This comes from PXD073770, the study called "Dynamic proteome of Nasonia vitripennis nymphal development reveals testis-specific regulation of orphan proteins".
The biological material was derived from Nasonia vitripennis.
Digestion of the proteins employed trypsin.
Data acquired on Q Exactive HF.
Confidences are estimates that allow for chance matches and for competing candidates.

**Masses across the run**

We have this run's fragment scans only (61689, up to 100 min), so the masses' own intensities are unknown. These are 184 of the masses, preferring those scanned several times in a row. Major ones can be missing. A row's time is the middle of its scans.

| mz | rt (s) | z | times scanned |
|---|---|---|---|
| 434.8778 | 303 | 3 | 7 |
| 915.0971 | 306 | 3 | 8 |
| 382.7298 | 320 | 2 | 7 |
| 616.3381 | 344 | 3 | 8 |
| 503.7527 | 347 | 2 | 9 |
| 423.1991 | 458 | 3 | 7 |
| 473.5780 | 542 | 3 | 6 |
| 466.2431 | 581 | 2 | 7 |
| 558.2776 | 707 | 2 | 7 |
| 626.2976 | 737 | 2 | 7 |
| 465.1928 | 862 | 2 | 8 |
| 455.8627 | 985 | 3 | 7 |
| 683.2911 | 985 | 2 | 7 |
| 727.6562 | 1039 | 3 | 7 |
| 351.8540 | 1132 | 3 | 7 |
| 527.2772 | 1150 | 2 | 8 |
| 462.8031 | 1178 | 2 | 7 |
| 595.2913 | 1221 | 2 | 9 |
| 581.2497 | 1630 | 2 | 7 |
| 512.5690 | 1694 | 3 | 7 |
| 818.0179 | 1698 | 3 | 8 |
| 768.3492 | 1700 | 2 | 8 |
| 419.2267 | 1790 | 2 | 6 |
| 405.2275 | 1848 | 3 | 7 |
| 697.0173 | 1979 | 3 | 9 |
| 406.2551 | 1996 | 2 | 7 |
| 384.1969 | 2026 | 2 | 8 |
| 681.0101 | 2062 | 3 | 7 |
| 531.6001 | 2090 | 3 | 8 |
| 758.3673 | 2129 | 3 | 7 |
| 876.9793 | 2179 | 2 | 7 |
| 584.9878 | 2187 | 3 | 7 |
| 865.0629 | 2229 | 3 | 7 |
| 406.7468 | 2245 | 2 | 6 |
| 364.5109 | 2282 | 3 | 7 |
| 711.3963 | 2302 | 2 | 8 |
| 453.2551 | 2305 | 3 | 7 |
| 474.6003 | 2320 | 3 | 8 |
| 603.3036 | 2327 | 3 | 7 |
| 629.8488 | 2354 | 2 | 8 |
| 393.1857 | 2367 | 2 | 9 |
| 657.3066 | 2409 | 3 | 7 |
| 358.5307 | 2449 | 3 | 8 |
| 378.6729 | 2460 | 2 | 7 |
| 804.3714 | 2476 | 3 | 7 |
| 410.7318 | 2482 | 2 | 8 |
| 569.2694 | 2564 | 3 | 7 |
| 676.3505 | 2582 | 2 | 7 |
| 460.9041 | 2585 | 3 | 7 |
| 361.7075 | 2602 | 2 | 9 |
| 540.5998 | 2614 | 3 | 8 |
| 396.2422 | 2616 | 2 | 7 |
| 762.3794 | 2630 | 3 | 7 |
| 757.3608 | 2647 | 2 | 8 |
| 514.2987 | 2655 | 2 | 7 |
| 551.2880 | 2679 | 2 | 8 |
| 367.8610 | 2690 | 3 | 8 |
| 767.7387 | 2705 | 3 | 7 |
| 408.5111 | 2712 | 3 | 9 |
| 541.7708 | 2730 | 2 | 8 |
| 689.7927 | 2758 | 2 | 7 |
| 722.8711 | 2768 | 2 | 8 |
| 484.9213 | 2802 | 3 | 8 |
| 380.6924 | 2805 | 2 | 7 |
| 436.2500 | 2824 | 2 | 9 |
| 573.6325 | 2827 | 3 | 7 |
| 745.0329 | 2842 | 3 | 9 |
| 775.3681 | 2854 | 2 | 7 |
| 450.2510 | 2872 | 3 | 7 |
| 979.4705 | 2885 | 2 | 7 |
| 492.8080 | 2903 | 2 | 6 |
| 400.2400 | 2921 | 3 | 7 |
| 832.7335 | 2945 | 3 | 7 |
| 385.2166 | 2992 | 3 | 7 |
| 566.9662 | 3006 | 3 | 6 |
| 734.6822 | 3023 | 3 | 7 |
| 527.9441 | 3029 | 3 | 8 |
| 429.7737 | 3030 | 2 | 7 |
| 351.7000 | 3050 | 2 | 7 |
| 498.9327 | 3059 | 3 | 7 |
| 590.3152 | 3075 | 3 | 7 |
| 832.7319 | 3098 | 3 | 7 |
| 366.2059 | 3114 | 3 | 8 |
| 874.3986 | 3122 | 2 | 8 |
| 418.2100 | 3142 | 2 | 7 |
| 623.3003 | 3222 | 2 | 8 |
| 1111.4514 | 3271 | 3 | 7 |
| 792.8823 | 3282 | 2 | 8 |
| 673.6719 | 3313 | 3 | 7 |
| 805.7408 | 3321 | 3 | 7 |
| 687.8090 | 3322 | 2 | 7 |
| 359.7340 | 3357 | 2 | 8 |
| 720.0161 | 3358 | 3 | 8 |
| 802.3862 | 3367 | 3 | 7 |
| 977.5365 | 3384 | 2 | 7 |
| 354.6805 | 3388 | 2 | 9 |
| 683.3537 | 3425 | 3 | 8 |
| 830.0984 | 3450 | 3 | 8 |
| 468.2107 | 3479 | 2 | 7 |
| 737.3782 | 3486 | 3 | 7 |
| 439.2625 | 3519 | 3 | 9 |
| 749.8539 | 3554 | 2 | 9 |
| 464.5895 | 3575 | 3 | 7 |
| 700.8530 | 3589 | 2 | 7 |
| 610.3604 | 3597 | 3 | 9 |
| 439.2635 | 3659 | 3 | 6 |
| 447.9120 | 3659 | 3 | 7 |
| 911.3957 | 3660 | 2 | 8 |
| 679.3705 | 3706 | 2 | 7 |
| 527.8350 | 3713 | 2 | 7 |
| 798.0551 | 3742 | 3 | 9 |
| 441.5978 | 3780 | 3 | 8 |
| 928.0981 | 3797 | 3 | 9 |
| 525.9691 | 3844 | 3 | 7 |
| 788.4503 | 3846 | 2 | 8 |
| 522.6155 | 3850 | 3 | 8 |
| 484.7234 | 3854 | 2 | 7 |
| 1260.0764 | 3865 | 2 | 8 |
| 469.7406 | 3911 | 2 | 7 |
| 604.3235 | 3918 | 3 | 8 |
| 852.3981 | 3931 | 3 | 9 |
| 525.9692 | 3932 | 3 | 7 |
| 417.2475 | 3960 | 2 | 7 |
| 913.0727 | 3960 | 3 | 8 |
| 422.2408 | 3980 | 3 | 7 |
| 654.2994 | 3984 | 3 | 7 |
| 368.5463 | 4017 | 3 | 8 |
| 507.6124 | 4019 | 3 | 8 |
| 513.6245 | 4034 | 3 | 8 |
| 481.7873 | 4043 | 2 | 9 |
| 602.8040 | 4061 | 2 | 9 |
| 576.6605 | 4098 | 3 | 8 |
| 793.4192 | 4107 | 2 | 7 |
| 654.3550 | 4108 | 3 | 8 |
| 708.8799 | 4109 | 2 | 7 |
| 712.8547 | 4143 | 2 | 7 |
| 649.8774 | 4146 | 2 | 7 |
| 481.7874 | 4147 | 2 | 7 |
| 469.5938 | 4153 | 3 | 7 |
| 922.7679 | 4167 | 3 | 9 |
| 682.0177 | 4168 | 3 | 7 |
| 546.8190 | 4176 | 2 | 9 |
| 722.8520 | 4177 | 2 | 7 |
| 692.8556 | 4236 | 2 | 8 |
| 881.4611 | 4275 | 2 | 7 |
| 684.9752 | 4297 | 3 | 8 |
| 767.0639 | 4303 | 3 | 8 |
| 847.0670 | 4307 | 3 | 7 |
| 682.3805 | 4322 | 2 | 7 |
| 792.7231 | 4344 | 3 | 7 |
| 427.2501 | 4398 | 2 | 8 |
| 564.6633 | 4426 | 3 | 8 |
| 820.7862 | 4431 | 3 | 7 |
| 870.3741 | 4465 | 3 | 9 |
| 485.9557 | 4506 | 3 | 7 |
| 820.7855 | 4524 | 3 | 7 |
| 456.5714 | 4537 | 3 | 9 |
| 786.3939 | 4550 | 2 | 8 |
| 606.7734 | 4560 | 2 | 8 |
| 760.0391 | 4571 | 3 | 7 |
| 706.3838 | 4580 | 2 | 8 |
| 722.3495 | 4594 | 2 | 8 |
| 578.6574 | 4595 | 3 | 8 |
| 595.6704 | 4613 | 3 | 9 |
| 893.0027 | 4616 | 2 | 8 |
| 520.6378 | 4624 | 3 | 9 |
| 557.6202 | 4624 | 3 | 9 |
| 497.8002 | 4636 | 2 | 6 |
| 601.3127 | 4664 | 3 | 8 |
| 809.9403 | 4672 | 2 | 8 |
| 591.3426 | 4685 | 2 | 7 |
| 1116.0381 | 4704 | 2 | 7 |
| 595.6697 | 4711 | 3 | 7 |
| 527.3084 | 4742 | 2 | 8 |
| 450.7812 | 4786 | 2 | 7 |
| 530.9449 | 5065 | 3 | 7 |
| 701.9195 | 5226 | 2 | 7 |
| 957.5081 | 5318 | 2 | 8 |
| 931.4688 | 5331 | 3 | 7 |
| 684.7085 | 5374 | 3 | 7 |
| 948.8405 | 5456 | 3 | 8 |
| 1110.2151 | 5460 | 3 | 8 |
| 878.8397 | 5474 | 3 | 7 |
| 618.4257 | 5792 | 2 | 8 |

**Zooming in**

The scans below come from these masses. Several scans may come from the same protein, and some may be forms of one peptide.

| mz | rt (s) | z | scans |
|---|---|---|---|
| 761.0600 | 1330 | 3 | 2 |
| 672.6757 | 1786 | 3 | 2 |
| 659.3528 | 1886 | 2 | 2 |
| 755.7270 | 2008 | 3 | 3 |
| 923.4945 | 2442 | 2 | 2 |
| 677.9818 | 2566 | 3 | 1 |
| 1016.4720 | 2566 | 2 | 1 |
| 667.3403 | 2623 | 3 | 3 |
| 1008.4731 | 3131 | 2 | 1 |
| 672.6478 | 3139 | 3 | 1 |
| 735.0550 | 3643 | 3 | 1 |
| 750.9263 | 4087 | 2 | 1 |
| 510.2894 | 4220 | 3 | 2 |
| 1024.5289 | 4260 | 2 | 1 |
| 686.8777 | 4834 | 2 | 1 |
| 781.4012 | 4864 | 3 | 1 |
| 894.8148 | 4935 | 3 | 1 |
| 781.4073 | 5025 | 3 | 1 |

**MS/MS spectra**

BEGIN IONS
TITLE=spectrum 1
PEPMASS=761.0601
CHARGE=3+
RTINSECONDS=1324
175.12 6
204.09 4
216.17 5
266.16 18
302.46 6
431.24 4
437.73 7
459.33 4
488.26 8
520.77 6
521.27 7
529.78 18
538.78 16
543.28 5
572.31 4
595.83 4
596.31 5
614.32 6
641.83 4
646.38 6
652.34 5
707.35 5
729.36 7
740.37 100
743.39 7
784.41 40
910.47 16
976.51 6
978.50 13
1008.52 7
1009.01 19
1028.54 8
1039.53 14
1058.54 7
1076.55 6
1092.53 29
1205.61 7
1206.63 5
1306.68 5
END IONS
Interpretation: HKHTQELTTINEQM[Oxidation]DALKK
How sure: probable, 90%
From: Myosin heavy chain, non-muscle (A0A7M7PWB7)
Matched peaks:
1092.53 → y9
266.16 → b2
529.78 → b9-18^2
538.78 → b9^2
978.50 → y8
488.26 → b8^2
1028.54 → y9-64
1205.61 → y10
1008.52 → y17^2
1058.54 → b9-18
437.73 → b7^2
1076.55 → b9
976.51 → y17-64^2
614.32 → b5-18
1306.68 → y11
652.34 → b11^2
459.33 → y4

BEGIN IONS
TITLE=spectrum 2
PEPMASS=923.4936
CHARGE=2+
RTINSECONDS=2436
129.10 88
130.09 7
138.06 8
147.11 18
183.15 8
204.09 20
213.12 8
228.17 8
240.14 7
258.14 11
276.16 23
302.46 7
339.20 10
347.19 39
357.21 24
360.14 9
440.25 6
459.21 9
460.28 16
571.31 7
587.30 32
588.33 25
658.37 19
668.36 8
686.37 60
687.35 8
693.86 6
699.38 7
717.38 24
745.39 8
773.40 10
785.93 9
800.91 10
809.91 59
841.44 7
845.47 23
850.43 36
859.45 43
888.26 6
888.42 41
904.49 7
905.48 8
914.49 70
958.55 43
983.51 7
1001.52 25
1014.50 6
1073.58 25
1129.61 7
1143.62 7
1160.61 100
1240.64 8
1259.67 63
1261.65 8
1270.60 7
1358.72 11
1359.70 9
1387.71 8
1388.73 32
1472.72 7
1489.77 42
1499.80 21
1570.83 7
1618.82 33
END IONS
Interpretation: KVETEVSDLKEQLAEK
How sure: secure, 99%
From: Myosin heavy chain, non-muscle (A0A7M7PWB7)
Matched peaks:
1160.61 → y10
129.10 → y1-18
914.49 → parent-18^2
1259.67 → y11
686.37 → b6
809.91 → y14^2
859.45 → y15^2
958.55 → y8
1489.77 → y13
888.42 → b8
347.19 → y3
850.43 → b15^2
1618.82 → y14
1388.73 → y12
587.30 → b5
1073.58 → y9
588.33 → y5
1001.52 → b9
357.21 → b3
717.38 → y6
276.16 → y2
845.47 → y7
1499.80 → b13
658.37 → a6
147.11 → y1
460.28 → y4
258.14 → y2-18
800.91 → y14-18^2
773.40 → b7
339.20 → b3-18
459.21 → int. VETE
785.93 → b14^2
228.17 → b2
1240.64 → b11-18
745.39 → y13^2
668.36 → b6-18
699.38 → y6-18
571.31 → y5-17
983.51 → b9-18
1570.83 → b14
1129.61 → b10
841.44 → b15-18^2
130.09 → y1-17
1472.72 → y13-17
440.25 → b4-18
693.86 → b12^2

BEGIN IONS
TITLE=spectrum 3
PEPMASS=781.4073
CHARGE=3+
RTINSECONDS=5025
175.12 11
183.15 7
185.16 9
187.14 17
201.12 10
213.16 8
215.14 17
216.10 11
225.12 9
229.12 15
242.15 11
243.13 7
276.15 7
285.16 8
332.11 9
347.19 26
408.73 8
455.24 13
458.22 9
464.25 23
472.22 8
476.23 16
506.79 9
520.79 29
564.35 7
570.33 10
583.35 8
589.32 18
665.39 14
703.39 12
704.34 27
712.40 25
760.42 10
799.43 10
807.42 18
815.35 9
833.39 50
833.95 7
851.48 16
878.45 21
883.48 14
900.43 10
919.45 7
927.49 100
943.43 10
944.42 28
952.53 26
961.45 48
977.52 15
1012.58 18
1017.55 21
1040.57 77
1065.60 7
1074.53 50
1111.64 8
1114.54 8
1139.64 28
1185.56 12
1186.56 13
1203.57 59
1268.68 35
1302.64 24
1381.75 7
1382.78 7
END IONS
Interpretation: ALRELESQLVELQEDLEAEK
How sure: secure, 99%
From: Myosin heavy chain, non-muscle (A0A7M7PWB7)
Matched peaks:
927.49 → b8
1040.57 → b9
1203.57 → y10
833.39 → y7
1074.53 → y9
961.45 → y8
1268.68 → b11
520.79 → b9^2
1139.64 → b10
944.42 → y8-17
704.34 → y6
347.19 → y3
712.40 → b6
1302.64 → y11
464.25 → b8^2
589.32 → y5
215.14 → int. EL-28
476.23 → y4
229.12 → int. VE
1186.56 → y10-17
455.24 → b8-18^2
1185.56 → y10-18
242.15 → int. QL
216.10 → int. SQ
799.43 → b7
570.33 → b10^2
201.12 → int. VE-28
943.43 → y8-18
185.16 → int. LV-28
225.12 → int. EL-18
458.22 → y4-18
1111.64 → a10
472.22 → y8-18^2
213.16 → int. LV
583.35 → b5
1381.75 → b12
276.15 → y2
243.13 → int. EL

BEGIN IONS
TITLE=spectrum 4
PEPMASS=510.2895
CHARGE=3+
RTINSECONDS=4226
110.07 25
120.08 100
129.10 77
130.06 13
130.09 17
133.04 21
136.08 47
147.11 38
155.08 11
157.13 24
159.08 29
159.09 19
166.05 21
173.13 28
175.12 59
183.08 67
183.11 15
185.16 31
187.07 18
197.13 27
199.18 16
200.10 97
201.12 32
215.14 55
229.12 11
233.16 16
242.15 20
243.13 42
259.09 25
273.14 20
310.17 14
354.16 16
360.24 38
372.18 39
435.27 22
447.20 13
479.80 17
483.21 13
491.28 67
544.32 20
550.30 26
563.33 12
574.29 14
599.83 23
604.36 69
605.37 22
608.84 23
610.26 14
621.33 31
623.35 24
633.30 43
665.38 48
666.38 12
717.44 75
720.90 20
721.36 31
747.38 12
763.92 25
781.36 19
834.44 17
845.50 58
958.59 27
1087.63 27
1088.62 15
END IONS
Interpretation: AQLEELQLLMGKR
How sure: secure, 99%
From: Myosin heavy chain, non-muscle (A0A7M7PWB7)
Matched peaks:
200.10 → b2
717.44 → y6
604.36 → y5
183.08 → b2-17
491.28 → y4
175.12 → y1
845.50 → y7
665.38 → y11^2
372.18 → int. LEE
360.24 → y3
958.59 → y8
1087.63 → y9
608.84 → y10^2
599.83 → y10-18^2
544.32 → y9^2
720.90 → y12-17^2
479.80 → y8^2
354.16 → int. LEE-18

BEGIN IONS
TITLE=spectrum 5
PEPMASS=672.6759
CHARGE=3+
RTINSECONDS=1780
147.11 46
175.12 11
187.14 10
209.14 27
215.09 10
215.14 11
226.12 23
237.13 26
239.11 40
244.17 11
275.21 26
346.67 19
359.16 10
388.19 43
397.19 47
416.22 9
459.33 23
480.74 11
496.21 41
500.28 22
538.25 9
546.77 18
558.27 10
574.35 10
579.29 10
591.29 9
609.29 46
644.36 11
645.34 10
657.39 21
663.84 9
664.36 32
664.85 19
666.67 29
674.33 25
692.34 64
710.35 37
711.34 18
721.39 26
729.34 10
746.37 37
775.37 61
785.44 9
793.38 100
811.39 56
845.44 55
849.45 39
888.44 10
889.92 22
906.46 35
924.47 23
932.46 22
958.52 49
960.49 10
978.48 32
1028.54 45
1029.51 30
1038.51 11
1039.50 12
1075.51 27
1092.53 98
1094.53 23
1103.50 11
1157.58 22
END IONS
Compared with scan 1, the neutral mass is about 265.15 Da lighter. Shared peaks include that scan's y4, y8 and y9. Moved by the same mass: scan 1's b9 to 811.39 (b7 here).
Interpretation: HTQELTTINEQM[Oxidation]DALKK
How sure: secure, 99%
From: Myosin heavy chain, non-muscle (A0A7M7PWB7)
Matched peaks:
793.38 → b7-18
1092.53 → y9
692.34 → b6-18
811.39 → b7
397.19 → b7-18^2
609.29 → b5
147.11 → y1
496.21 → b4
239.11 → b2
849.45 → y7
710.35 → b6
906.46 → b8-18
978.48 → y8
666.67 → parent-18^3
1075.51 → y9-17
721.39 → y6
275.21 → y2
924.47 → b8
459.33 → y4
657.39 → y6-64
346.67 → b6-18^2
546.77 → y9^2
1038.51 → b9
215.14 → int. LT
480.74 → y8-18^2
187.14 → int. LT-28
574.35 → y5
960.49 → y8-18
359.16 → int. TQE
591.29 → b5-18
785.44 → y7-64
416.22 → y7-18^2
538.25 → y9-17^2
Likely co-fragmented peptide: GSNKLVLEEAER, charge 2, m/z 672.86; its peaks: y1 175.12, b5 500.28, y6 746.37, y7 845.44, y8 958.52

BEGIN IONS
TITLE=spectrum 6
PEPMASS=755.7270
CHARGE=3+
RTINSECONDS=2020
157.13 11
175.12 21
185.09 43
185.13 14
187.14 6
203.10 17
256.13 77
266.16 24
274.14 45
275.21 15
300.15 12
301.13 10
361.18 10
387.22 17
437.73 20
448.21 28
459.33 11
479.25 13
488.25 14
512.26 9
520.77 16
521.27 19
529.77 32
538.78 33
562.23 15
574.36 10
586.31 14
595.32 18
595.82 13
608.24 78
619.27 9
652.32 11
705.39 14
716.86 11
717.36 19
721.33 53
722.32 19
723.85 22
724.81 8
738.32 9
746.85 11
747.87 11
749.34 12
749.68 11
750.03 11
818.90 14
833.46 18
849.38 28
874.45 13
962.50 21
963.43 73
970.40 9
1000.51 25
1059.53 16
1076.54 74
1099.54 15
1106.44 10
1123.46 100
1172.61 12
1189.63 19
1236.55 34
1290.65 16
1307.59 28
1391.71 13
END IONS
Against scan 1, this peptide measures about 16.00 Da lighter. Shared peaks include that scan's b2, b7^2, b8^2, b9, b9^2 and y4. Moved by the same mass, divided by the ion's charge: that scan's y8 to 962.50, y11 to 1290.65, y17^2 to 1000.51.
Interpretation: HKHTQELTTINEQMDALKK
How sure: secure, 99%
From: Myosin heavy chain, non-muscle (A0A7M7PWB7)
Matched peaks:
1076.54 → b9
538.78 → b9^2
529.77 → b9-18^2
1000.51 → y17^2
266.16 → b2
962.50 → y8
437.73 → b7^2
1189.63 → b10
595.32 → b10^2
833.46 → y7
1059.53 → b9-17
1290.65 → y11
275.21 → y2
705.39 → y6
586.31 → b10-18^2
488.25 → b8^2
479.25 → b8-18^2
1391.71 → y12
874.45 → b7
300.15 → int. DAL
1172.61 → b10-17
459.33 → y4
716.86 → b12^2
574.36 → y5

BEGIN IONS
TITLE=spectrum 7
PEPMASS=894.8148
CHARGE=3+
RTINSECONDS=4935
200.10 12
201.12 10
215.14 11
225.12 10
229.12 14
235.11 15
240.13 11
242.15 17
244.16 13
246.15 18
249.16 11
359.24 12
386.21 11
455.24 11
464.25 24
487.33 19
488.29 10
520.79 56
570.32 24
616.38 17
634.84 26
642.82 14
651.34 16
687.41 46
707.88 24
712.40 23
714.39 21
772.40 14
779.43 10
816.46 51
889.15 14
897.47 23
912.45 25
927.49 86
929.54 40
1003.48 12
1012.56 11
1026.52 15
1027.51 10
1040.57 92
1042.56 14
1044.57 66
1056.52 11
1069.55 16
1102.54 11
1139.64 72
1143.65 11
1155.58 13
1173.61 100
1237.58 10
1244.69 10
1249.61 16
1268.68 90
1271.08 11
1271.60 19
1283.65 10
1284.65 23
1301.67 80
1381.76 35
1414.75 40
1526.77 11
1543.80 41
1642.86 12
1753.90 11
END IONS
Relative to scan 3, this peptide measures about 340.22 Da heavier. The peaks in common include scan 3's b8, b8^2, b9, b9^2, b10, b10^2, b11 and b12. Shifted by that mass: scan 3's y2 to 616.38 (y5 here), y3 to 687.41 (y6 here), y4 to 816.46 (y7 here), y5 to 929.54 (y8 here), y6 to 1044.57 (y9 here).
Interpretation: ALRELESQLVELQEDLEAEKIAR
How sure: secure, 99%
From: Myosin heavy chain, non-muscle (A0A7M7PWB7)
Matched peaks:
1173.61 → y10
1040.57 → b9
1268.68 → b11
927.49 → b8
1301.67 → y11
1139.64 → b10
1044.57 → y9
520.79 → b9^2
816.46 → y7
687.41 → y6
1543.80 → y13
1414.75 → y12
929.54 → y8
1381.76 → b12
634.84 → b11^2
464.25 → b8^2
570.32 → b10^2
707.88 → y12^2
712.40 → b6
1284.65 → y11-17
487.33 → y4
246.15 → y2
242.15 → int. QL
616.38 → y5
651.34 → y11^2
229.12 → int. VE
772.40 → y13^2
642.82 → y11-17^2
1155.58 → y10-18
359.24 → y3
1642.86 → y14
1526.77 → y13-17
1753.90 → b15
455.24 → b8-18^2
201.12 → int. VE-28
1283.65 → y11-18

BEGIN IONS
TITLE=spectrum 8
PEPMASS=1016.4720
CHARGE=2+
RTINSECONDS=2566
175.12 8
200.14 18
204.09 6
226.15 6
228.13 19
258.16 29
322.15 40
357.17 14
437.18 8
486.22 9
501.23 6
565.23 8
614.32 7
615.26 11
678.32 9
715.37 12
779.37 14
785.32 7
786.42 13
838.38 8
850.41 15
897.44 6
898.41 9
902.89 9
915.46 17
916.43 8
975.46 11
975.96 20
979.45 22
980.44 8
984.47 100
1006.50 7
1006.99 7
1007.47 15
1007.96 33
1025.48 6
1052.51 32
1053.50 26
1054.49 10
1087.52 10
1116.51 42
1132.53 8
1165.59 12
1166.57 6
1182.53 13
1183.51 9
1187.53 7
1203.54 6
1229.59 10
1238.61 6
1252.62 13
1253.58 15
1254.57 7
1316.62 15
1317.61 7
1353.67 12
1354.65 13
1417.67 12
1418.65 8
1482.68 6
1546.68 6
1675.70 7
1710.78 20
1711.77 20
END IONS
Interpretation: NLEEETSLHEATLQDM[Oxidation]R
How sure: secure, 99%
From: Myosin heavy chain, non-muscle (A0A7M7PWB7)
Matched peaks:
984.47 → parent-64^2
1116.51 → y9
322.15 → y2
1007.96 → parent-17^2
1052.51 → y9-64
258.16 → y2-64
1053.50 → b9
979.45 → y8
1710.78 → b15
228.13 → b2
200.14 → a2
915.46 → y8-64
1253.58 → b11
1007.47 → parent-18^2
850.41 → y7
1316.62 → y11
357.17 → b3
779.37 → y6
1252.62 → y11-64
1182.53 → b10
715.37 → y6-64
1353.67 → y12-64
1165.59 → y10-64
1417.67 → y12
615.26 → b5
1229.59 → y10
898.41 → b8-18
678.32 → y5
486.22 → b4
902.89 → y15^2
565.23 → y4
175.12 → y1
838.38 → y14^2
916.43 → b8
437.18 → y3
785.32 → b7-18

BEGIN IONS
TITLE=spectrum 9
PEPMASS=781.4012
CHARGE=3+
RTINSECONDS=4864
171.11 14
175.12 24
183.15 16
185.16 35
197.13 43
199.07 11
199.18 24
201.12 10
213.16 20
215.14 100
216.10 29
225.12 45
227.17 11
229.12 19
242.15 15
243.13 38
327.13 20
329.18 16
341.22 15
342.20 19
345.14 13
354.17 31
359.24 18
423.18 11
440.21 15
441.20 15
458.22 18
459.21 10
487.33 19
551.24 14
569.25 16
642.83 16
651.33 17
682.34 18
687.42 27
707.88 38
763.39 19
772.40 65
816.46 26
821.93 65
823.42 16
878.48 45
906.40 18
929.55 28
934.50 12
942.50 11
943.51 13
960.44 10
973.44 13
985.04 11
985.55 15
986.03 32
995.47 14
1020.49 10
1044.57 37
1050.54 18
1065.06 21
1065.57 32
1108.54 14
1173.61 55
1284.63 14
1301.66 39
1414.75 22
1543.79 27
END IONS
Relative to scan 7, the neutral mass is about 340.24 Da lighter. The peaks in common include that scan's y9, y10, y11, y11^2, y12, y12^2, y13 and y13^2.
Interpretation: ELESQLVELQEDLEAEKIAR
How sure: probable, 90%
From: Myosin heavy chain, non-muscle (A0A7M7PWB7)
Matched peaks:
215.14 → a2
821.93 → y14^2
772.40 → y13^2
1173.61 → y10
878.48 → y15^2
225.12 → b2-18
1301.66 → y11
243.13 → b2
707.88 → y12^2
1044.57 → y9
185.16 → int. LV-28
986.03 → y17^2
354.17 → b3-18
216.10 → int. SQ
929.55 → y8
1543.79 → y13
687.42 → y6
816.46 → y7
175.12 → y1
1414.75 → y12
327.13 → int. ESQ-18
213.16 → int. LV
229.12 → int. VE
342.20 → int. LVE
763.39 → y13-18^2
487.33 → y4
1050.54 → y18^2
682.34 → b6-18
458.22 → int. LESQ
359.24 → y3
651.33 → y11^2
569.25 → b5-18
329.18 → int. SQL
642.83 → y11-17^2
441.20 → b4-18
341.22 → int. QLV
242.15 → int. QL
1284.63 → y11-17
345.14 → int. ESQ
942.50 → y16^2
201.12 → int. VE-28
459.21 → b4

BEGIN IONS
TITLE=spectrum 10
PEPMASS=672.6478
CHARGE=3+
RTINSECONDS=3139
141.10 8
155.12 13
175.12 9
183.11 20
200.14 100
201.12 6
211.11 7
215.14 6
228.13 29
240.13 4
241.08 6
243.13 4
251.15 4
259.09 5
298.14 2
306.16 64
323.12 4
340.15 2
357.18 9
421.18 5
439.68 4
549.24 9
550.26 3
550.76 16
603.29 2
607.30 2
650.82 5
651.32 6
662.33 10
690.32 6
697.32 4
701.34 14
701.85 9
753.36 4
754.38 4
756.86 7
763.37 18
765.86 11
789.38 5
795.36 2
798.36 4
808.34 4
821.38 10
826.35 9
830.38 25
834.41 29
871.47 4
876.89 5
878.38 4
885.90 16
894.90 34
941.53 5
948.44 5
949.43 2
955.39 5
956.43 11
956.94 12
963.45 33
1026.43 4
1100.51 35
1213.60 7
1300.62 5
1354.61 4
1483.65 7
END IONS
Relative to scan 8, this peptide measures about 16.01 Da lighter. Shared peaks include that scan's b2, b3 and y1. Shifted by that mass: that scan's y6 to 763.37, y7 to 834.41, y8 to 963.45, y9 to 1100.51, y10 to 1213.60.
Interpretation: NLEEETSLHEATLQDMR
How sure: secure, 99%
From: Myosin heavy chain, non-muscle (A0A7M7PWB7)
Matched peaks:
200.14 → a2
306.16 → y2
1100.51 → y9
894.90 → y15^2
963.45 → y8
228.13 → b2
834.41 → y7
830.38 → y14^2
183.11 → int. SL-18
763.37 → y6
885.90 → y15-18^2
550.76 → y9^2
701.34 → y12^2
765.86 → y13^2
662.33 → y5
821.38 → y14-18^2
549.24 → y4
357.18 → b3
175.12 → y1
211.11 → b2-17
756.86 → y13-18^2
1213.60 → y10
651.32 → y11^2 M+1
201.12 → int. SL
241.08 → int. EE-18
215.14 → int. TL
789.38 → b14-18^2
421.18 → y3
1300.62 → y11
259.09 → int. EE
650.82 → y11^2
243.13 → int. LE
251.15 → int. LH
1354.61 → b12
340.15 → b3-17
607.30 → y10^2

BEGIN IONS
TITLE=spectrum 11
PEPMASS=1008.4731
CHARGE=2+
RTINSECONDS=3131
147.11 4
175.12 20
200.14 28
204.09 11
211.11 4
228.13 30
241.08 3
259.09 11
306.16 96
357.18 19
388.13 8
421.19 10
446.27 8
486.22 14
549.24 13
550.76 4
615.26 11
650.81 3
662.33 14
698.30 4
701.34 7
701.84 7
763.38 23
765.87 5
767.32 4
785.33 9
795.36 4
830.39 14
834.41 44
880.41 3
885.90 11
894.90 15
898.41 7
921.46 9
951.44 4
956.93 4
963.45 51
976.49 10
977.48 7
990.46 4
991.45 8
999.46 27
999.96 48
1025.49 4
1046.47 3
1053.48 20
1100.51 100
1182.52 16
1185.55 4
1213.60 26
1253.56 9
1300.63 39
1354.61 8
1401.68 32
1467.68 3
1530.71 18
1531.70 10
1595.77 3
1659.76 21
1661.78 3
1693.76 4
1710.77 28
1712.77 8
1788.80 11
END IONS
Same neutral mass as scan 10, at another charge and at about the same time. Shared peaks include that scan's y9, y9^2, y10, y11, y11^2, y12^2, y14^2 and y15^2.
Interpretation: NLEEETSLHEATLQDMR
How sure: secure, 99%
From: Myosin heavy chain, non-muscle (A0A7M7PWB7)
Matched peaks:
1100.51 → y9
306.16 → y2
963.45 → y8
999.96 → parent-17^2
834.41 → y7
1300.63 → y11
1401.68 → y12
228.13 → b2
200.14 → a2
1710.77 → b15
999.46 → parent-18^2
1213.60 → y10
763.38 → y6
1659.76 → y14
175.12 → y1
1053.48 → b9
357.18 → b3
1530.71 → y13
1182.52 → b10
894.90 → y15^2
486.22 → b4
830.39 → y14^2
662.33 → y5
549.24 → y4
1788.80 → y15
259.09 → int. EE
615.26 → b5
885.90 → y15-18^2
421.19 → y3
785.33 → b7-18
1253.56 → b11
1354.61 → b12
388.13 → int. EEE
701.84 → y12^2 M+1
701.34 → y12^2
898.41 → b8-18
1025.49 → a9
550.76 → y9^2
1693.76 → b15-17
951.44 → y16^2
211.11 → b2-17
698.30 → b6-18
1467.68 → b13
1595.77 → b14
241.08 → int. EE-18
650.81 → y11^2

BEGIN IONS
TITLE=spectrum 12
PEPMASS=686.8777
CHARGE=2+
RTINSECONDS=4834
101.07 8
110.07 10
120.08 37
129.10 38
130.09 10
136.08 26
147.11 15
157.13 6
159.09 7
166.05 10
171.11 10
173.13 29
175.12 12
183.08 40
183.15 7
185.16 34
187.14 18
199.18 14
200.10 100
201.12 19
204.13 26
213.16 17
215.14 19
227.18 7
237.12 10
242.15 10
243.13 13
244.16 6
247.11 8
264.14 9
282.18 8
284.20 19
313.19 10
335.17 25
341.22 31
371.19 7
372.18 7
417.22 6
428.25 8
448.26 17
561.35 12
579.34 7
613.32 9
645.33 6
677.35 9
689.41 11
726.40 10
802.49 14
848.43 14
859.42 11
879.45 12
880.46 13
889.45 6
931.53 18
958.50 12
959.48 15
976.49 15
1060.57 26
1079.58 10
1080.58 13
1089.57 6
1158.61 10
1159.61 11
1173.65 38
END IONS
Relative to scan 4, this peptide measures about 156.11 Da lighter. Shared peaks include scan 4's b2. Moved by the same mass: that scan's y3 to 204.13 (y2 here), y4 to 335.17 (y3 here), y5 to 448.26 (y4 here), y6 to 561.35 (y5 here), y7 to 689.41 (y6 here).
Interpretation: AQLEELQLLMGK
How sure: secure, 99%
From: Myosin heavy chain, non-muscle (A0A7M7PWB7)
Matched peaks:
200.10 → b2
183.08 → b2-17
1173.65 → y10
129.10 → y1-18
204.13 → y2
1060.57 → y9
335.17 → y3
931.53 → y8
448.26 → y4
147.11 → y1
561.35 → y5
689.41 → y6
130.09 → y1-17
313.19 → b3
101.07 → imm. Q
372.18 → int. LEE
371.19 → int. QLE
Likely co-fragmented peptide: IGLIQFC[Carbamidomethyl]ISPPK, charge 2, m/z 686.88; its peaks: b2 171.11, y2 244.16, b3 284.20, y3 341.22, y4 428.25, y7 848.43, y8 976.49, y9 1089.57

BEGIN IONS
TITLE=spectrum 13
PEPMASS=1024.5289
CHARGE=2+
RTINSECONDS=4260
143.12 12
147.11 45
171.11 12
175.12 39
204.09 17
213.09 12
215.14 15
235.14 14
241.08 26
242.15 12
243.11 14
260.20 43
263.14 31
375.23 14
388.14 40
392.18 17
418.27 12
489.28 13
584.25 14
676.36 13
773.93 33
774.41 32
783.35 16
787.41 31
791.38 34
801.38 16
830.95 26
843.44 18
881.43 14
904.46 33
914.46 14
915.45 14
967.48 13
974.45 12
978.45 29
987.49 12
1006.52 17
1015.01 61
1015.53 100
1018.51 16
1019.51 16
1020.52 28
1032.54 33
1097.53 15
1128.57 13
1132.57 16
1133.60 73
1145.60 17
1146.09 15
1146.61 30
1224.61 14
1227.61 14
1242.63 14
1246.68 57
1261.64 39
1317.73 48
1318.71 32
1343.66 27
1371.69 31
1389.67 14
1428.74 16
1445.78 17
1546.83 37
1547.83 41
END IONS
Interpretation: EEELTQALTKIDEESAIK selected as M+1
How sure: secure, 99%
From: Myosin heavy chain, non-muscle (A0A7M7PWB7)
Matched peaks:
1015.53 → parent-17^2
1133.60 → y10
1015.01 → parent-18^2
1246.68 → y11
1317.73 → y12
147.11 → y1
260.20 → y2
1547.83 → y14 M+1
388.14 → b3
1546.83 → y14
791.38 → y7
1032.54 → y9
773.93 → y14^2
904.46 → y8
1371.69 → b12
241.08 → b2-18
1445.78 → y13
1428.74 → y13-17
783.35 → b7-18
215.14 → int. LT
584.25 → b5-18
676.36 → y6
418.27 → y4

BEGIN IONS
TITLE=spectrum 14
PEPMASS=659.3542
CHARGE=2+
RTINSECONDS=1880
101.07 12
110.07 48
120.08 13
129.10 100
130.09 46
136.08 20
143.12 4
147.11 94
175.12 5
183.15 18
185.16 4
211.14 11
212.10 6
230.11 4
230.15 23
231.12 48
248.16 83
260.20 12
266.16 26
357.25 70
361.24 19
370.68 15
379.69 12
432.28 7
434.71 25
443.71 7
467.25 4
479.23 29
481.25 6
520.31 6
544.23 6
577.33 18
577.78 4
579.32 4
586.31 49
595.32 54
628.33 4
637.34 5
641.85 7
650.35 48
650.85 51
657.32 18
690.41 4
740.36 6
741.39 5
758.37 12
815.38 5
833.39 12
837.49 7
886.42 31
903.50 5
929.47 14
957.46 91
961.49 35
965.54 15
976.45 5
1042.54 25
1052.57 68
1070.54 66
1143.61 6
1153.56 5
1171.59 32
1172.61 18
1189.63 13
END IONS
Interpretation: REEELTQALTK
How sure: secure, 99%
From: Myosin heavy chain, non-muscle (A0A7M7PWB7)
Matched peaks:
129.10 → y1-18
147.11 → y1
957.46 → b8
248.16 → y2
1070.54 → b9
650.35 → parent-18^2
130.09 → y1-17
1171.59 → b10
886.42 → b7
479.23 → b8^2
434.71 → b7-18^2
230.15 → y2-18
361.24 → y3
657.32 → b5
370.68 → b6-18^2
929.47 → a8
101.07 → imm. Q
379.69 → b6^2
758.37 → b6
432.28 → y4
443.71 → b7^2
740.36 → b6-18
212.10 → int. TQ-18
544.23 → b4
230.11 → int. TQ
577.78 → b10-17^2
Likely co-fragmented peptide: KHSQFIGYPIK, charge 2, m/z 659.37; its peaks: y2 260.20, b2 266.16, y3 357.25, b4 481.25, y4 520.31, y5 577.33, y7 837.49, b8 961.49, y8 965.54, y9 1052.57, y10 1189.63

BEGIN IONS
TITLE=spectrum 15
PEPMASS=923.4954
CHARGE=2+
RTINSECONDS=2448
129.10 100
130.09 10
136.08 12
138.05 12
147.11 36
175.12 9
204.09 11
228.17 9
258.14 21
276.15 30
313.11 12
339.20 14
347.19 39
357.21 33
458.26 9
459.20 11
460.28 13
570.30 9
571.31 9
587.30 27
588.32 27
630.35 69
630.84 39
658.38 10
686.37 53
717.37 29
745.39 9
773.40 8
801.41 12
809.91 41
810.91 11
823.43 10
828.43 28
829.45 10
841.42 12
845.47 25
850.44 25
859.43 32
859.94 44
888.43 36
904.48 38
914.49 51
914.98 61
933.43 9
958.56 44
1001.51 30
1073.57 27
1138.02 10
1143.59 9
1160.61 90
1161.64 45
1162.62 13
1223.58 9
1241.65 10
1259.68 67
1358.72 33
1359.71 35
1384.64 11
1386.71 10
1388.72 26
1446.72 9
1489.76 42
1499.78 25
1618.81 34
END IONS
The same precursor as scan 2 and at about the same time. Shared peaks include that scan's y10, y11, y12, y13, y13^2, y14, y14^2 and y15^2.
Interpretation: KVETEVSDLKEQLAEK
How sure: secure, 99%
From: Myosin heavy chain, non-muscle (A0A7M7PWB7)
Matched peaks:
129.10 → y1-18
1160.61 → y10
630.35 → y11^2
1259.68 → y11
914.98 → parent-17^2
686.37 → b6
914.49 → parent-18^2
859.94 → y15^2 M+1
958.56 → y8
1489.76 → y13
809.91 → y14^2
347.19 → y3
147.11 → y1
888.43 → b8
1359.71 → a12 M+1
1618.81 → y14
357.21 → b3
1358.72 → a12
859.43 → y15^2
1001.51 → b9
276.15 → y2
717.37 → y6
828.43 → y7-17
1073.57 → y9
587.30 → b5
1388.72 → y12
850.44 → b15^2
1499.78 → b13
845.47 → y7
258.14 → y2-18
339.20 → b3-18
460.28 → y4
801.41 → y14-17^2
841.42 → b15-18^2
459.20 → int. VETE
1241.65 → y11-18
1386.71 → b12
658.38 → a6
130.09 → y1-17
571.31 → y5-17
1143.59 → y10-17
458.26 → b4
745.39 → y13^2
228.17 → b2
773.40 → b7

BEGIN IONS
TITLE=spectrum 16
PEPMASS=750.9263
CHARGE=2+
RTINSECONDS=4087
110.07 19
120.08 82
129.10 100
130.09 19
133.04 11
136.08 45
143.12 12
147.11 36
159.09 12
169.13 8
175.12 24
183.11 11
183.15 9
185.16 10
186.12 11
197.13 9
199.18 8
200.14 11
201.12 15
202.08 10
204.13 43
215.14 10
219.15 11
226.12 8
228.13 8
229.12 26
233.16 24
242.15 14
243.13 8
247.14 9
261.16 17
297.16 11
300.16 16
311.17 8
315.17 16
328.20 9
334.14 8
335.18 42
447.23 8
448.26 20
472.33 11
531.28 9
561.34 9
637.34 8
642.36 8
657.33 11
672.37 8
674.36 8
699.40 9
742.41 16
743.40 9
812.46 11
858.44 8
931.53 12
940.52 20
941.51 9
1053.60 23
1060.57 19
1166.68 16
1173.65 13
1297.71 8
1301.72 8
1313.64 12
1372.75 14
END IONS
Relative to scan 12, the neutral mass is about 128.10 Da heavier. Recurring here: that scan's y1, y2, y3, y4, y5, y8, y9 and y10. Shifted by that mass: that scan's b2 to 328.20 (b3 here).
Interpretation: KAQLEELQLLMGK
How sure: secure, 99%
From: Myosin heavy chain, non-muscle (A0A7M7PWB7)
Matched peaks:
129.10 → y1-18
204.13 → y2
335.18 → y3
147.11 → y1
1053.60 → b9
940.52 → b8
448.26 → y4
1060.57 → y9
130.09 → y1-17
742.41 → parent-17^2
1166.68 → b10
1372.75 → y12
1173.65 → y10
931.53 → y8
186.12 → y2-18
183.11 → b2-17
200.14 → b2
328.20 → b3
561.34 → y5
1301.72 → y11
1297.71 → b11
311.17 → b3-17
672.37 → y6-17
642.36 → y11-18^2

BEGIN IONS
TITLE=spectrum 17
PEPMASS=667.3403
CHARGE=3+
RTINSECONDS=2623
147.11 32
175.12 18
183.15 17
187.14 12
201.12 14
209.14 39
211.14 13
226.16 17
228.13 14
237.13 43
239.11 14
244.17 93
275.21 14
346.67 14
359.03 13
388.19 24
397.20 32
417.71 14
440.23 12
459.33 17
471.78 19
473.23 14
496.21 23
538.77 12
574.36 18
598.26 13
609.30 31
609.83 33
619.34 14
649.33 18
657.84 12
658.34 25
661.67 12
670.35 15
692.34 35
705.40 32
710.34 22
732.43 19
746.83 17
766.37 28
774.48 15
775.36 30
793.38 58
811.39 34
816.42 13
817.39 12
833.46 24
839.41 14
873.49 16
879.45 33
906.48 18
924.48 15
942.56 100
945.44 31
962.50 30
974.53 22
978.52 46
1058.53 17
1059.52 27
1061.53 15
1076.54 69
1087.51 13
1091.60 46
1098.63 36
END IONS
Against scan 5, the neutral mass is about 16.01 Da lighter. Recurring here: that scan's b5, b6, b7, b8, y1, y2, y4 and y5. Moved by the same mass, divided by the ion's charge: that scan's y7 to 833.46, y8 to 962.50, y9 to 1076.54, y9^2 to 538.77.
Interpretation: HTQELTTINEQMDALKK
How sure: secure, 99%
From: Myosin heavy chain, non-muscle (A0A7M7PWB7)
Matched peaks:
1076.54 → y9
793.38 → b7-18
692.34 → b6-18
811.39 → b7
705.40 → y6
147.11 → y1
397.20 → b7-18^2
609.30 → b5
962.50 → y8
1059.52 → y9-17
833.46 → y7
496.21 → b4
710.34 → b6
906.48 → b8-18
574.36 → y5
1058.53 → y9-18
459.33 → y4
924.48 → b8
346.67 → b6-18^2
275.21 → y2
239.11 → b2
816.42 → y7-17
538.77 → y9^2
661.67 → parent-17^3
Likely co-fragmented peptide: KQGGLGEM[Oxidation]QIPLLADKSAK, charge 3, m/z 667.37; its peaks: y6 619.34, b7 670.35, y9 942.56, b9 945.44

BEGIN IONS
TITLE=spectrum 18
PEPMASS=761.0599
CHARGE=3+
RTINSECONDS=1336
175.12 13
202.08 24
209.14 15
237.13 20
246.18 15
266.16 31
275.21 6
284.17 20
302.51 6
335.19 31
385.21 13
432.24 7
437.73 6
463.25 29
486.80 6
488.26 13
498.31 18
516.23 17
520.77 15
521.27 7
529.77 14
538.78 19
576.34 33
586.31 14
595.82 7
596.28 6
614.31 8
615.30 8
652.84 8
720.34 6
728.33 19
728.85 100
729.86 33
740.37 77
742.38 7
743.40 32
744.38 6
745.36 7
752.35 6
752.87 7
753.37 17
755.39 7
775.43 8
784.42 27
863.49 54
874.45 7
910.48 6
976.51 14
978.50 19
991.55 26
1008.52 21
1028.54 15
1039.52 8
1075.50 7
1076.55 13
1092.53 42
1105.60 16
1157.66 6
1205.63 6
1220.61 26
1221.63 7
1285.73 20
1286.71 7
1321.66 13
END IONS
The same precursor as scan 1 and at about the same time. The peaks in common include scan 1's b7^2, b8^2, b9, b9^2, y8, y9, y10 and y17^2.
Interpretation: HKHTQELTTINEQM[Oxidation]DALKK
How sure: probable, 90%
From: Myosin heavy chain, non-muscle (A0A7M7PWB7)
Matched peaks:
1092.53 → y9
266.16 → b2
1008.52 → y17^2
538.78 → b9^2
978.50 → y8
1028.54 → y9-64
529.77 → b9-18^2
586.31 → b10-18^2
976.51 → y17-64^2
488.26 → b8^2
385.21 → b3-18
1076.55 → b9
614.31 → b5-18
615.30 → b5-17
755.39 → parent-17^3
874.45 → b7
1075.50 → y9-17
1205.63 → y10
437.73 → b7^2
275.21 → y2
Likely co-fragmented peptide: SNTDNQTSVIQSTK, charge 2, m/z 761.87; its peaks: b2 202.08, y3 335.19, y4 463.25, y5 576.34, y8 863.49, y9 991.55, y11 1220.61, y12 1321.66

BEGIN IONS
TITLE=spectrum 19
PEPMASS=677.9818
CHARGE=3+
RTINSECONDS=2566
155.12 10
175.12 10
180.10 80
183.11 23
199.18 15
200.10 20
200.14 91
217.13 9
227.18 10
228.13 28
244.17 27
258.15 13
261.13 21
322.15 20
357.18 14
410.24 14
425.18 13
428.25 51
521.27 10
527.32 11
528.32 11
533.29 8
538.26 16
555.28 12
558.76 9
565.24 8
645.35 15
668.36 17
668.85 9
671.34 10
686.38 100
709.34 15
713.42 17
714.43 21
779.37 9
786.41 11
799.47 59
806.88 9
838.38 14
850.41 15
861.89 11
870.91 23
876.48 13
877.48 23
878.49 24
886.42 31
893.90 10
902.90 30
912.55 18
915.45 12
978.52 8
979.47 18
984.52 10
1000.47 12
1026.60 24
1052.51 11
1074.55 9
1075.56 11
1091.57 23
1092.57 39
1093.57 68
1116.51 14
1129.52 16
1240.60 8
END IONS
Same neutral mass as scan 8, at another charge and at about the same time. Shared peaks include scan 8's y1, y2, y4, y6, y7, y9, y14^2 and y15^2.
Interpretation: NLEEETSLHEATLQDM[Oxidation]R
How sure: secure, 99%
From: Myosin heavy chain, non-muscle (A0A7M7PWB7)
Matched peaks:
200.14 → a2
902.90 → y15^2
228.13 → b2
870.91 → y15-64^2
322.15 → y2
850.41 → y7
709.34 → y12^2
357.18 → b3
1116.51 → y9
838.38 → y14^2
915.45 → y8-64
786.41 → y7-64
1052.51 → y9-64
175.12 → y1
893.90 → y15-18^2
779.37 → y6
558.76 → y9^2
565.24 → y4
Likely co-fragmented peptide: GAAQNIIPAATGAAK, charge 2, m/z 677.38; its peaks: b6 555.28, y8 686.38, y9 799.47, y10 912.55

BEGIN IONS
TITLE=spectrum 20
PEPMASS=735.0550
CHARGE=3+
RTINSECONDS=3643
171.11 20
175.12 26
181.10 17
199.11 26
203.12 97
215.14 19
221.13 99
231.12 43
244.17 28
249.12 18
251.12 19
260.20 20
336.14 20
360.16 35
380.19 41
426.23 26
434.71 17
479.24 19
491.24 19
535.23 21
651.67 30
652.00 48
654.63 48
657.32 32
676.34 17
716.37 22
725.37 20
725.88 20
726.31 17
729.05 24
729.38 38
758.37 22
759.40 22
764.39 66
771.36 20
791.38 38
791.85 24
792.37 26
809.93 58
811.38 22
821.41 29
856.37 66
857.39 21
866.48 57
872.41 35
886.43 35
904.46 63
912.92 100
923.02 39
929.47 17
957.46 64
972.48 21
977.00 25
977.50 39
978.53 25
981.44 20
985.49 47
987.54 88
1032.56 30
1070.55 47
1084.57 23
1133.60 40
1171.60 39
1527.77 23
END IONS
Compared with scan 14, the neutral mass is about 885.45 Da heavier. The peaks in common include scan 14's b5, b6, b7, b8, b8^2, b9 and b10. Shifted by that mass: that scan's y1 to 1032.56 (y9 here), y2 to 1133.60 (y10 here).
Interpretation: REEELTQALTKIDEESAIK
How sure: secure, 99%
From: Myosin heavy chain, non-muscle (A0A7M7PWB7)
Matched peaks:
957.46 → b8
904.46 → y8
1070.55 → b9
1133.60 → y10
1171.60 → b10
729.38 → parent-17^3
791.38 → y7
886.43 → b7
657.32 → b5
1032.56 → y9
729.05 → parent-18^3
758.37 → b6
972.48 → b17^2
260.20 → y2
479.24 → b8^2
929.47 → a8
434.71 → b7-18^2
676.34 → y6

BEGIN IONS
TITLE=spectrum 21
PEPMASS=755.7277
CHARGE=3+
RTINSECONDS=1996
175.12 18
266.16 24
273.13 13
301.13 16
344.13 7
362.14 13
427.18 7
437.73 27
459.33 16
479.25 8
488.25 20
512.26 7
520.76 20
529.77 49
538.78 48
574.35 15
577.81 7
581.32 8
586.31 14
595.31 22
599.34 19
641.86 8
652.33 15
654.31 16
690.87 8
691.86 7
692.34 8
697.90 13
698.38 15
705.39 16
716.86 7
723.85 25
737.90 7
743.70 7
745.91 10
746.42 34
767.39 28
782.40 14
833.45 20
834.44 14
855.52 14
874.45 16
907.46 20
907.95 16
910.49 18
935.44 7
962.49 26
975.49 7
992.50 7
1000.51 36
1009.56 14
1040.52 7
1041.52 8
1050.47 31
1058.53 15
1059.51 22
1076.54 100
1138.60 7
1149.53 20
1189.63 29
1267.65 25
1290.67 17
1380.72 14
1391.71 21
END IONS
The same precursor as scan 6 and at about the same time. Shared peaks include scan 6's y4, y5, y6, y7, y8, y11, y12 and y17^2.
Interpretation: HKHTQELTTINEQMDALKK
How sure: secure, 99%
From: Myosin heavy chain, non-muscle (A0A7M7PWB7)
Matched peaks:
1076.54 → b9
529.77 → b9-18^2
538.78 → b9^2
1000.51 → y17^2
1189.63 → b10
437.73 → b7^2
962.49 → y8
266.16 → b2
595.31 → b10^2
1059.51 → b9-17
1391.71 → y12
833.45 → y7
488.25 → b8^2
1290.67 → y11
705.39 → y6
874.45 → b7
459.33 → y4
1058.53 → b9-18
652.33 → b11^2
574.35 → y5
586.31 → b10-18^2
479.25 → b8-18^2
975.49 → b8
716.86 → b12^2

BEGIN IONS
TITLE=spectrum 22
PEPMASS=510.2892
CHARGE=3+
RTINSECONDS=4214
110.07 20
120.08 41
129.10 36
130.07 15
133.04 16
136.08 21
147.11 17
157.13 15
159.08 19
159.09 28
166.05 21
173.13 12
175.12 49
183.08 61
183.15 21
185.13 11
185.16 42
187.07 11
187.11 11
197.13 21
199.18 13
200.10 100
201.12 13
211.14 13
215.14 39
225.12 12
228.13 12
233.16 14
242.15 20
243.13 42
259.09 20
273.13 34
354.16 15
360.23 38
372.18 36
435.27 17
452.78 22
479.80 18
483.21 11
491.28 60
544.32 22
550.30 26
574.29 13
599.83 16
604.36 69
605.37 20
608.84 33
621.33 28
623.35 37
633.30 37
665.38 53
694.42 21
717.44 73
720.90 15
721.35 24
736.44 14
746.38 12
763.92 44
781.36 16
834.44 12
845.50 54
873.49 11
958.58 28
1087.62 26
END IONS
The same precursor as scan 4 and at about the same time. Shared peaks include that scan's y6, y7, y8, y8^2, y9, y9^2, y10^2 and y11^2.
Interpretation: AQLEELQLLMGKR
How sure: secure, 99%
From: Myosin heavy chain, non-muscle (A0A7M7PWB7)
Matched peaks:
200.10 → b2
717.44 → y6
604.36 → y5
183.08 → b2-17
491.28 → y4
845.50 → y7
665.38 → y11^2
175.12 → y1
243.13 → int. LE
215.14 → int. LE-28
360.23 → y3
372.18 → int. LEE
608.84 → y10^2
958.58 → y8
1087.62 → y9
544.32 → y9^2
259.09 → int. EE
242.15 → int. QL
479.80 → y8^2
599.83 → y10-18^2
354.16 → int. LEE-18
720.90 → y12-17^2
225.12 → int. LE-18

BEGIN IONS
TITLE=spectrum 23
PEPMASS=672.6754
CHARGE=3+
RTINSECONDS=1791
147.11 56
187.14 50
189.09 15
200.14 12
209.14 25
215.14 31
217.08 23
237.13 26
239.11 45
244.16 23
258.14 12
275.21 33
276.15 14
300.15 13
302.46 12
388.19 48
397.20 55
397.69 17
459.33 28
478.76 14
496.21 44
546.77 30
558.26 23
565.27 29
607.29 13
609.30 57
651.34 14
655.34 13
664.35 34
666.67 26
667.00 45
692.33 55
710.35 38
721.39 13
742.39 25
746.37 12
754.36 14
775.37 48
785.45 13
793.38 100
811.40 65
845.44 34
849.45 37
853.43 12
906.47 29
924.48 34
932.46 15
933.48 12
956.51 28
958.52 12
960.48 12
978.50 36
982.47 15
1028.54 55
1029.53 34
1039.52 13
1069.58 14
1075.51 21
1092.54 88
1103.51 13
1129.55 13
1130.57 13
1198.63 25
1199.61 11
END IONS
The same precursor as scan 5 and at about the same time. The peaks in common include scan 5's y1, y2, y4, y6, y7, y8, y9 and y9^2.
Interpretation: HTQELTTINEQM[Oxidation]DALKK
How sure: secure, 99%
From: Myosin heavy chain, non-muscle (A0A7M7PWB7)
Matched peaks:
793.38 → b7-18
1092.54 → y9
811.40 → b7
609.30 → b5
147.11 → y1
1028.54 → y9-64
397.20 → b7-18^2
692.33 → b6-18
187.14 → int. LT-28
667.00 → parent-17^3
239.11 → b2
496.21 → b4
710.35 → b6
849.45 → y7
978.50 → y8
924.48 → b8
275.21 → y2
215.14 → int. LT
546.77 → y9^2
906.47 → b8-18
459.33 → y4
666.67 → parent-18^3
1075.51 → y9-17
397.69 → b7-17^2
651.34 → parent-64^3
300.15 → int. DAL
721.39 → y6
785.45 → y7-64
960.48 → y8-18

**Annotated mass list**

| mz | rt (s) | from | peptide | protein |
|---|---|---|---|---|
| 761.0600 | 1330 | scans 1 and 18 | HKHTQELTTINEQM[Oxidation]DALKK | Myosin heavy chain, non-muscle (A0A7M7PWB7) |
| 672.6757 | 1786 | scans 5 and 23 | HTQELTTINEQM[Oxidation]DALKK | Myosin heavy chain, non-muscle (A0A7M7PWB7) |
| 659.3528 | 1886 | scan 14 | REEELTQALTK | Myosin heavy chain, non-muscle (A0A7M7PWB7) |
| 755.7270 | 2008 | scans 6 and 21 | HKHTQELTTINEQMDALKK | Myosin heavy chain, non-muscle (A0A7M7PWB7) |
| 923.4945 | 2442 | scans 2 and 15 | KVETEVSDLKEQLAEK | Myosin heavy chain, non-muscle (A0A7M7PWB7) |
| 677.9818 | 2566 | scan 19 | NLEEETSLHEATLQDM[Oxidation]R | Myosin heavy chain, non-muscle (A0A7M7PWB7) |
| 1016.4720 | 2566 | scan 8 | NLEEETSLHEATLQDM[Oxidation]R | Myosin heavy chain, non-muscle (A0A7M7PWB7) |
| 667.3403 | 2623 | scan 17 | HTQELTTINEQMDALKK | Myosin heavy chain, non-muscle (A0A7M7PWB7) |
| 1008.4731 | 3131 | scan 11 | NLEEETSLHEATLQDMR | Myosin heavy chain, non-muscle (A0A7M7PWB7) |
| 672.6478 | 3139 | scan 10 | NLEEETSLHEATLQDMR | Myosin heavy chain, non-muscle (A0A7M7PWB7) |
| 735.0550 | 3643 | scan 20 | REEELTQALTKIDEESAIK | Myosin heavy chain, non-muscle (A0A7M7PWB7) |
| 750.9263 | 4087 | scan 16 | KAQLEELQLLMGK | Myosin heavy chain, non-muscle (A0A7M7PWB7) |
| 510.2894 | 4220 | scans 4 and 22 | AQLEELQLLMGKR | Myosin heavy chain, non-muscle (A0A7M7PWB7) |
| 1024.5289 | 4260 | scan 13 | EEELTQALTKIDEESAIK selected as M+1 | Myosin heavy chain, non-muscle (A0A7M7PWB7) |
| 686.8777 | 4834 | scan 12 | AQLEELQLLMGK | Myosin heavy chain, non-muscle (A0A7M7PWB7) |
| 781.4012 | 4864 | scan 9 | ELESQLVELQEDLEAEKIAR | Myosin heavy chain, non-muscle (A0A7M7PWB7) |
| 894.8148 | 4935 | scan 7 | ALRELESQLVELQEDLEAEKIAR | Myosin heavy chain, non-muscle (A0A7M7PWB7) |
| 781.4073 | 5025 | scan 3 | ALRELESQLVELQEDLEAEK | Myosin heavy chain, non-muscle (A0A7M7PWB7) |

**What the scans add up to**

- Scans 1, 2, 3, 4, 5, 6, 7, 8, 9, 10, 11, 12, 13, 14, 15, 16, 17, 18, 19, 20, 21, 22 and 23: 13 peptides of Myosin heavy chain, non-muscle (A0A7M7PWB7). These scans cover residues 1070-1117, 1123-1145 and 1193-1228 of its 2009 residues.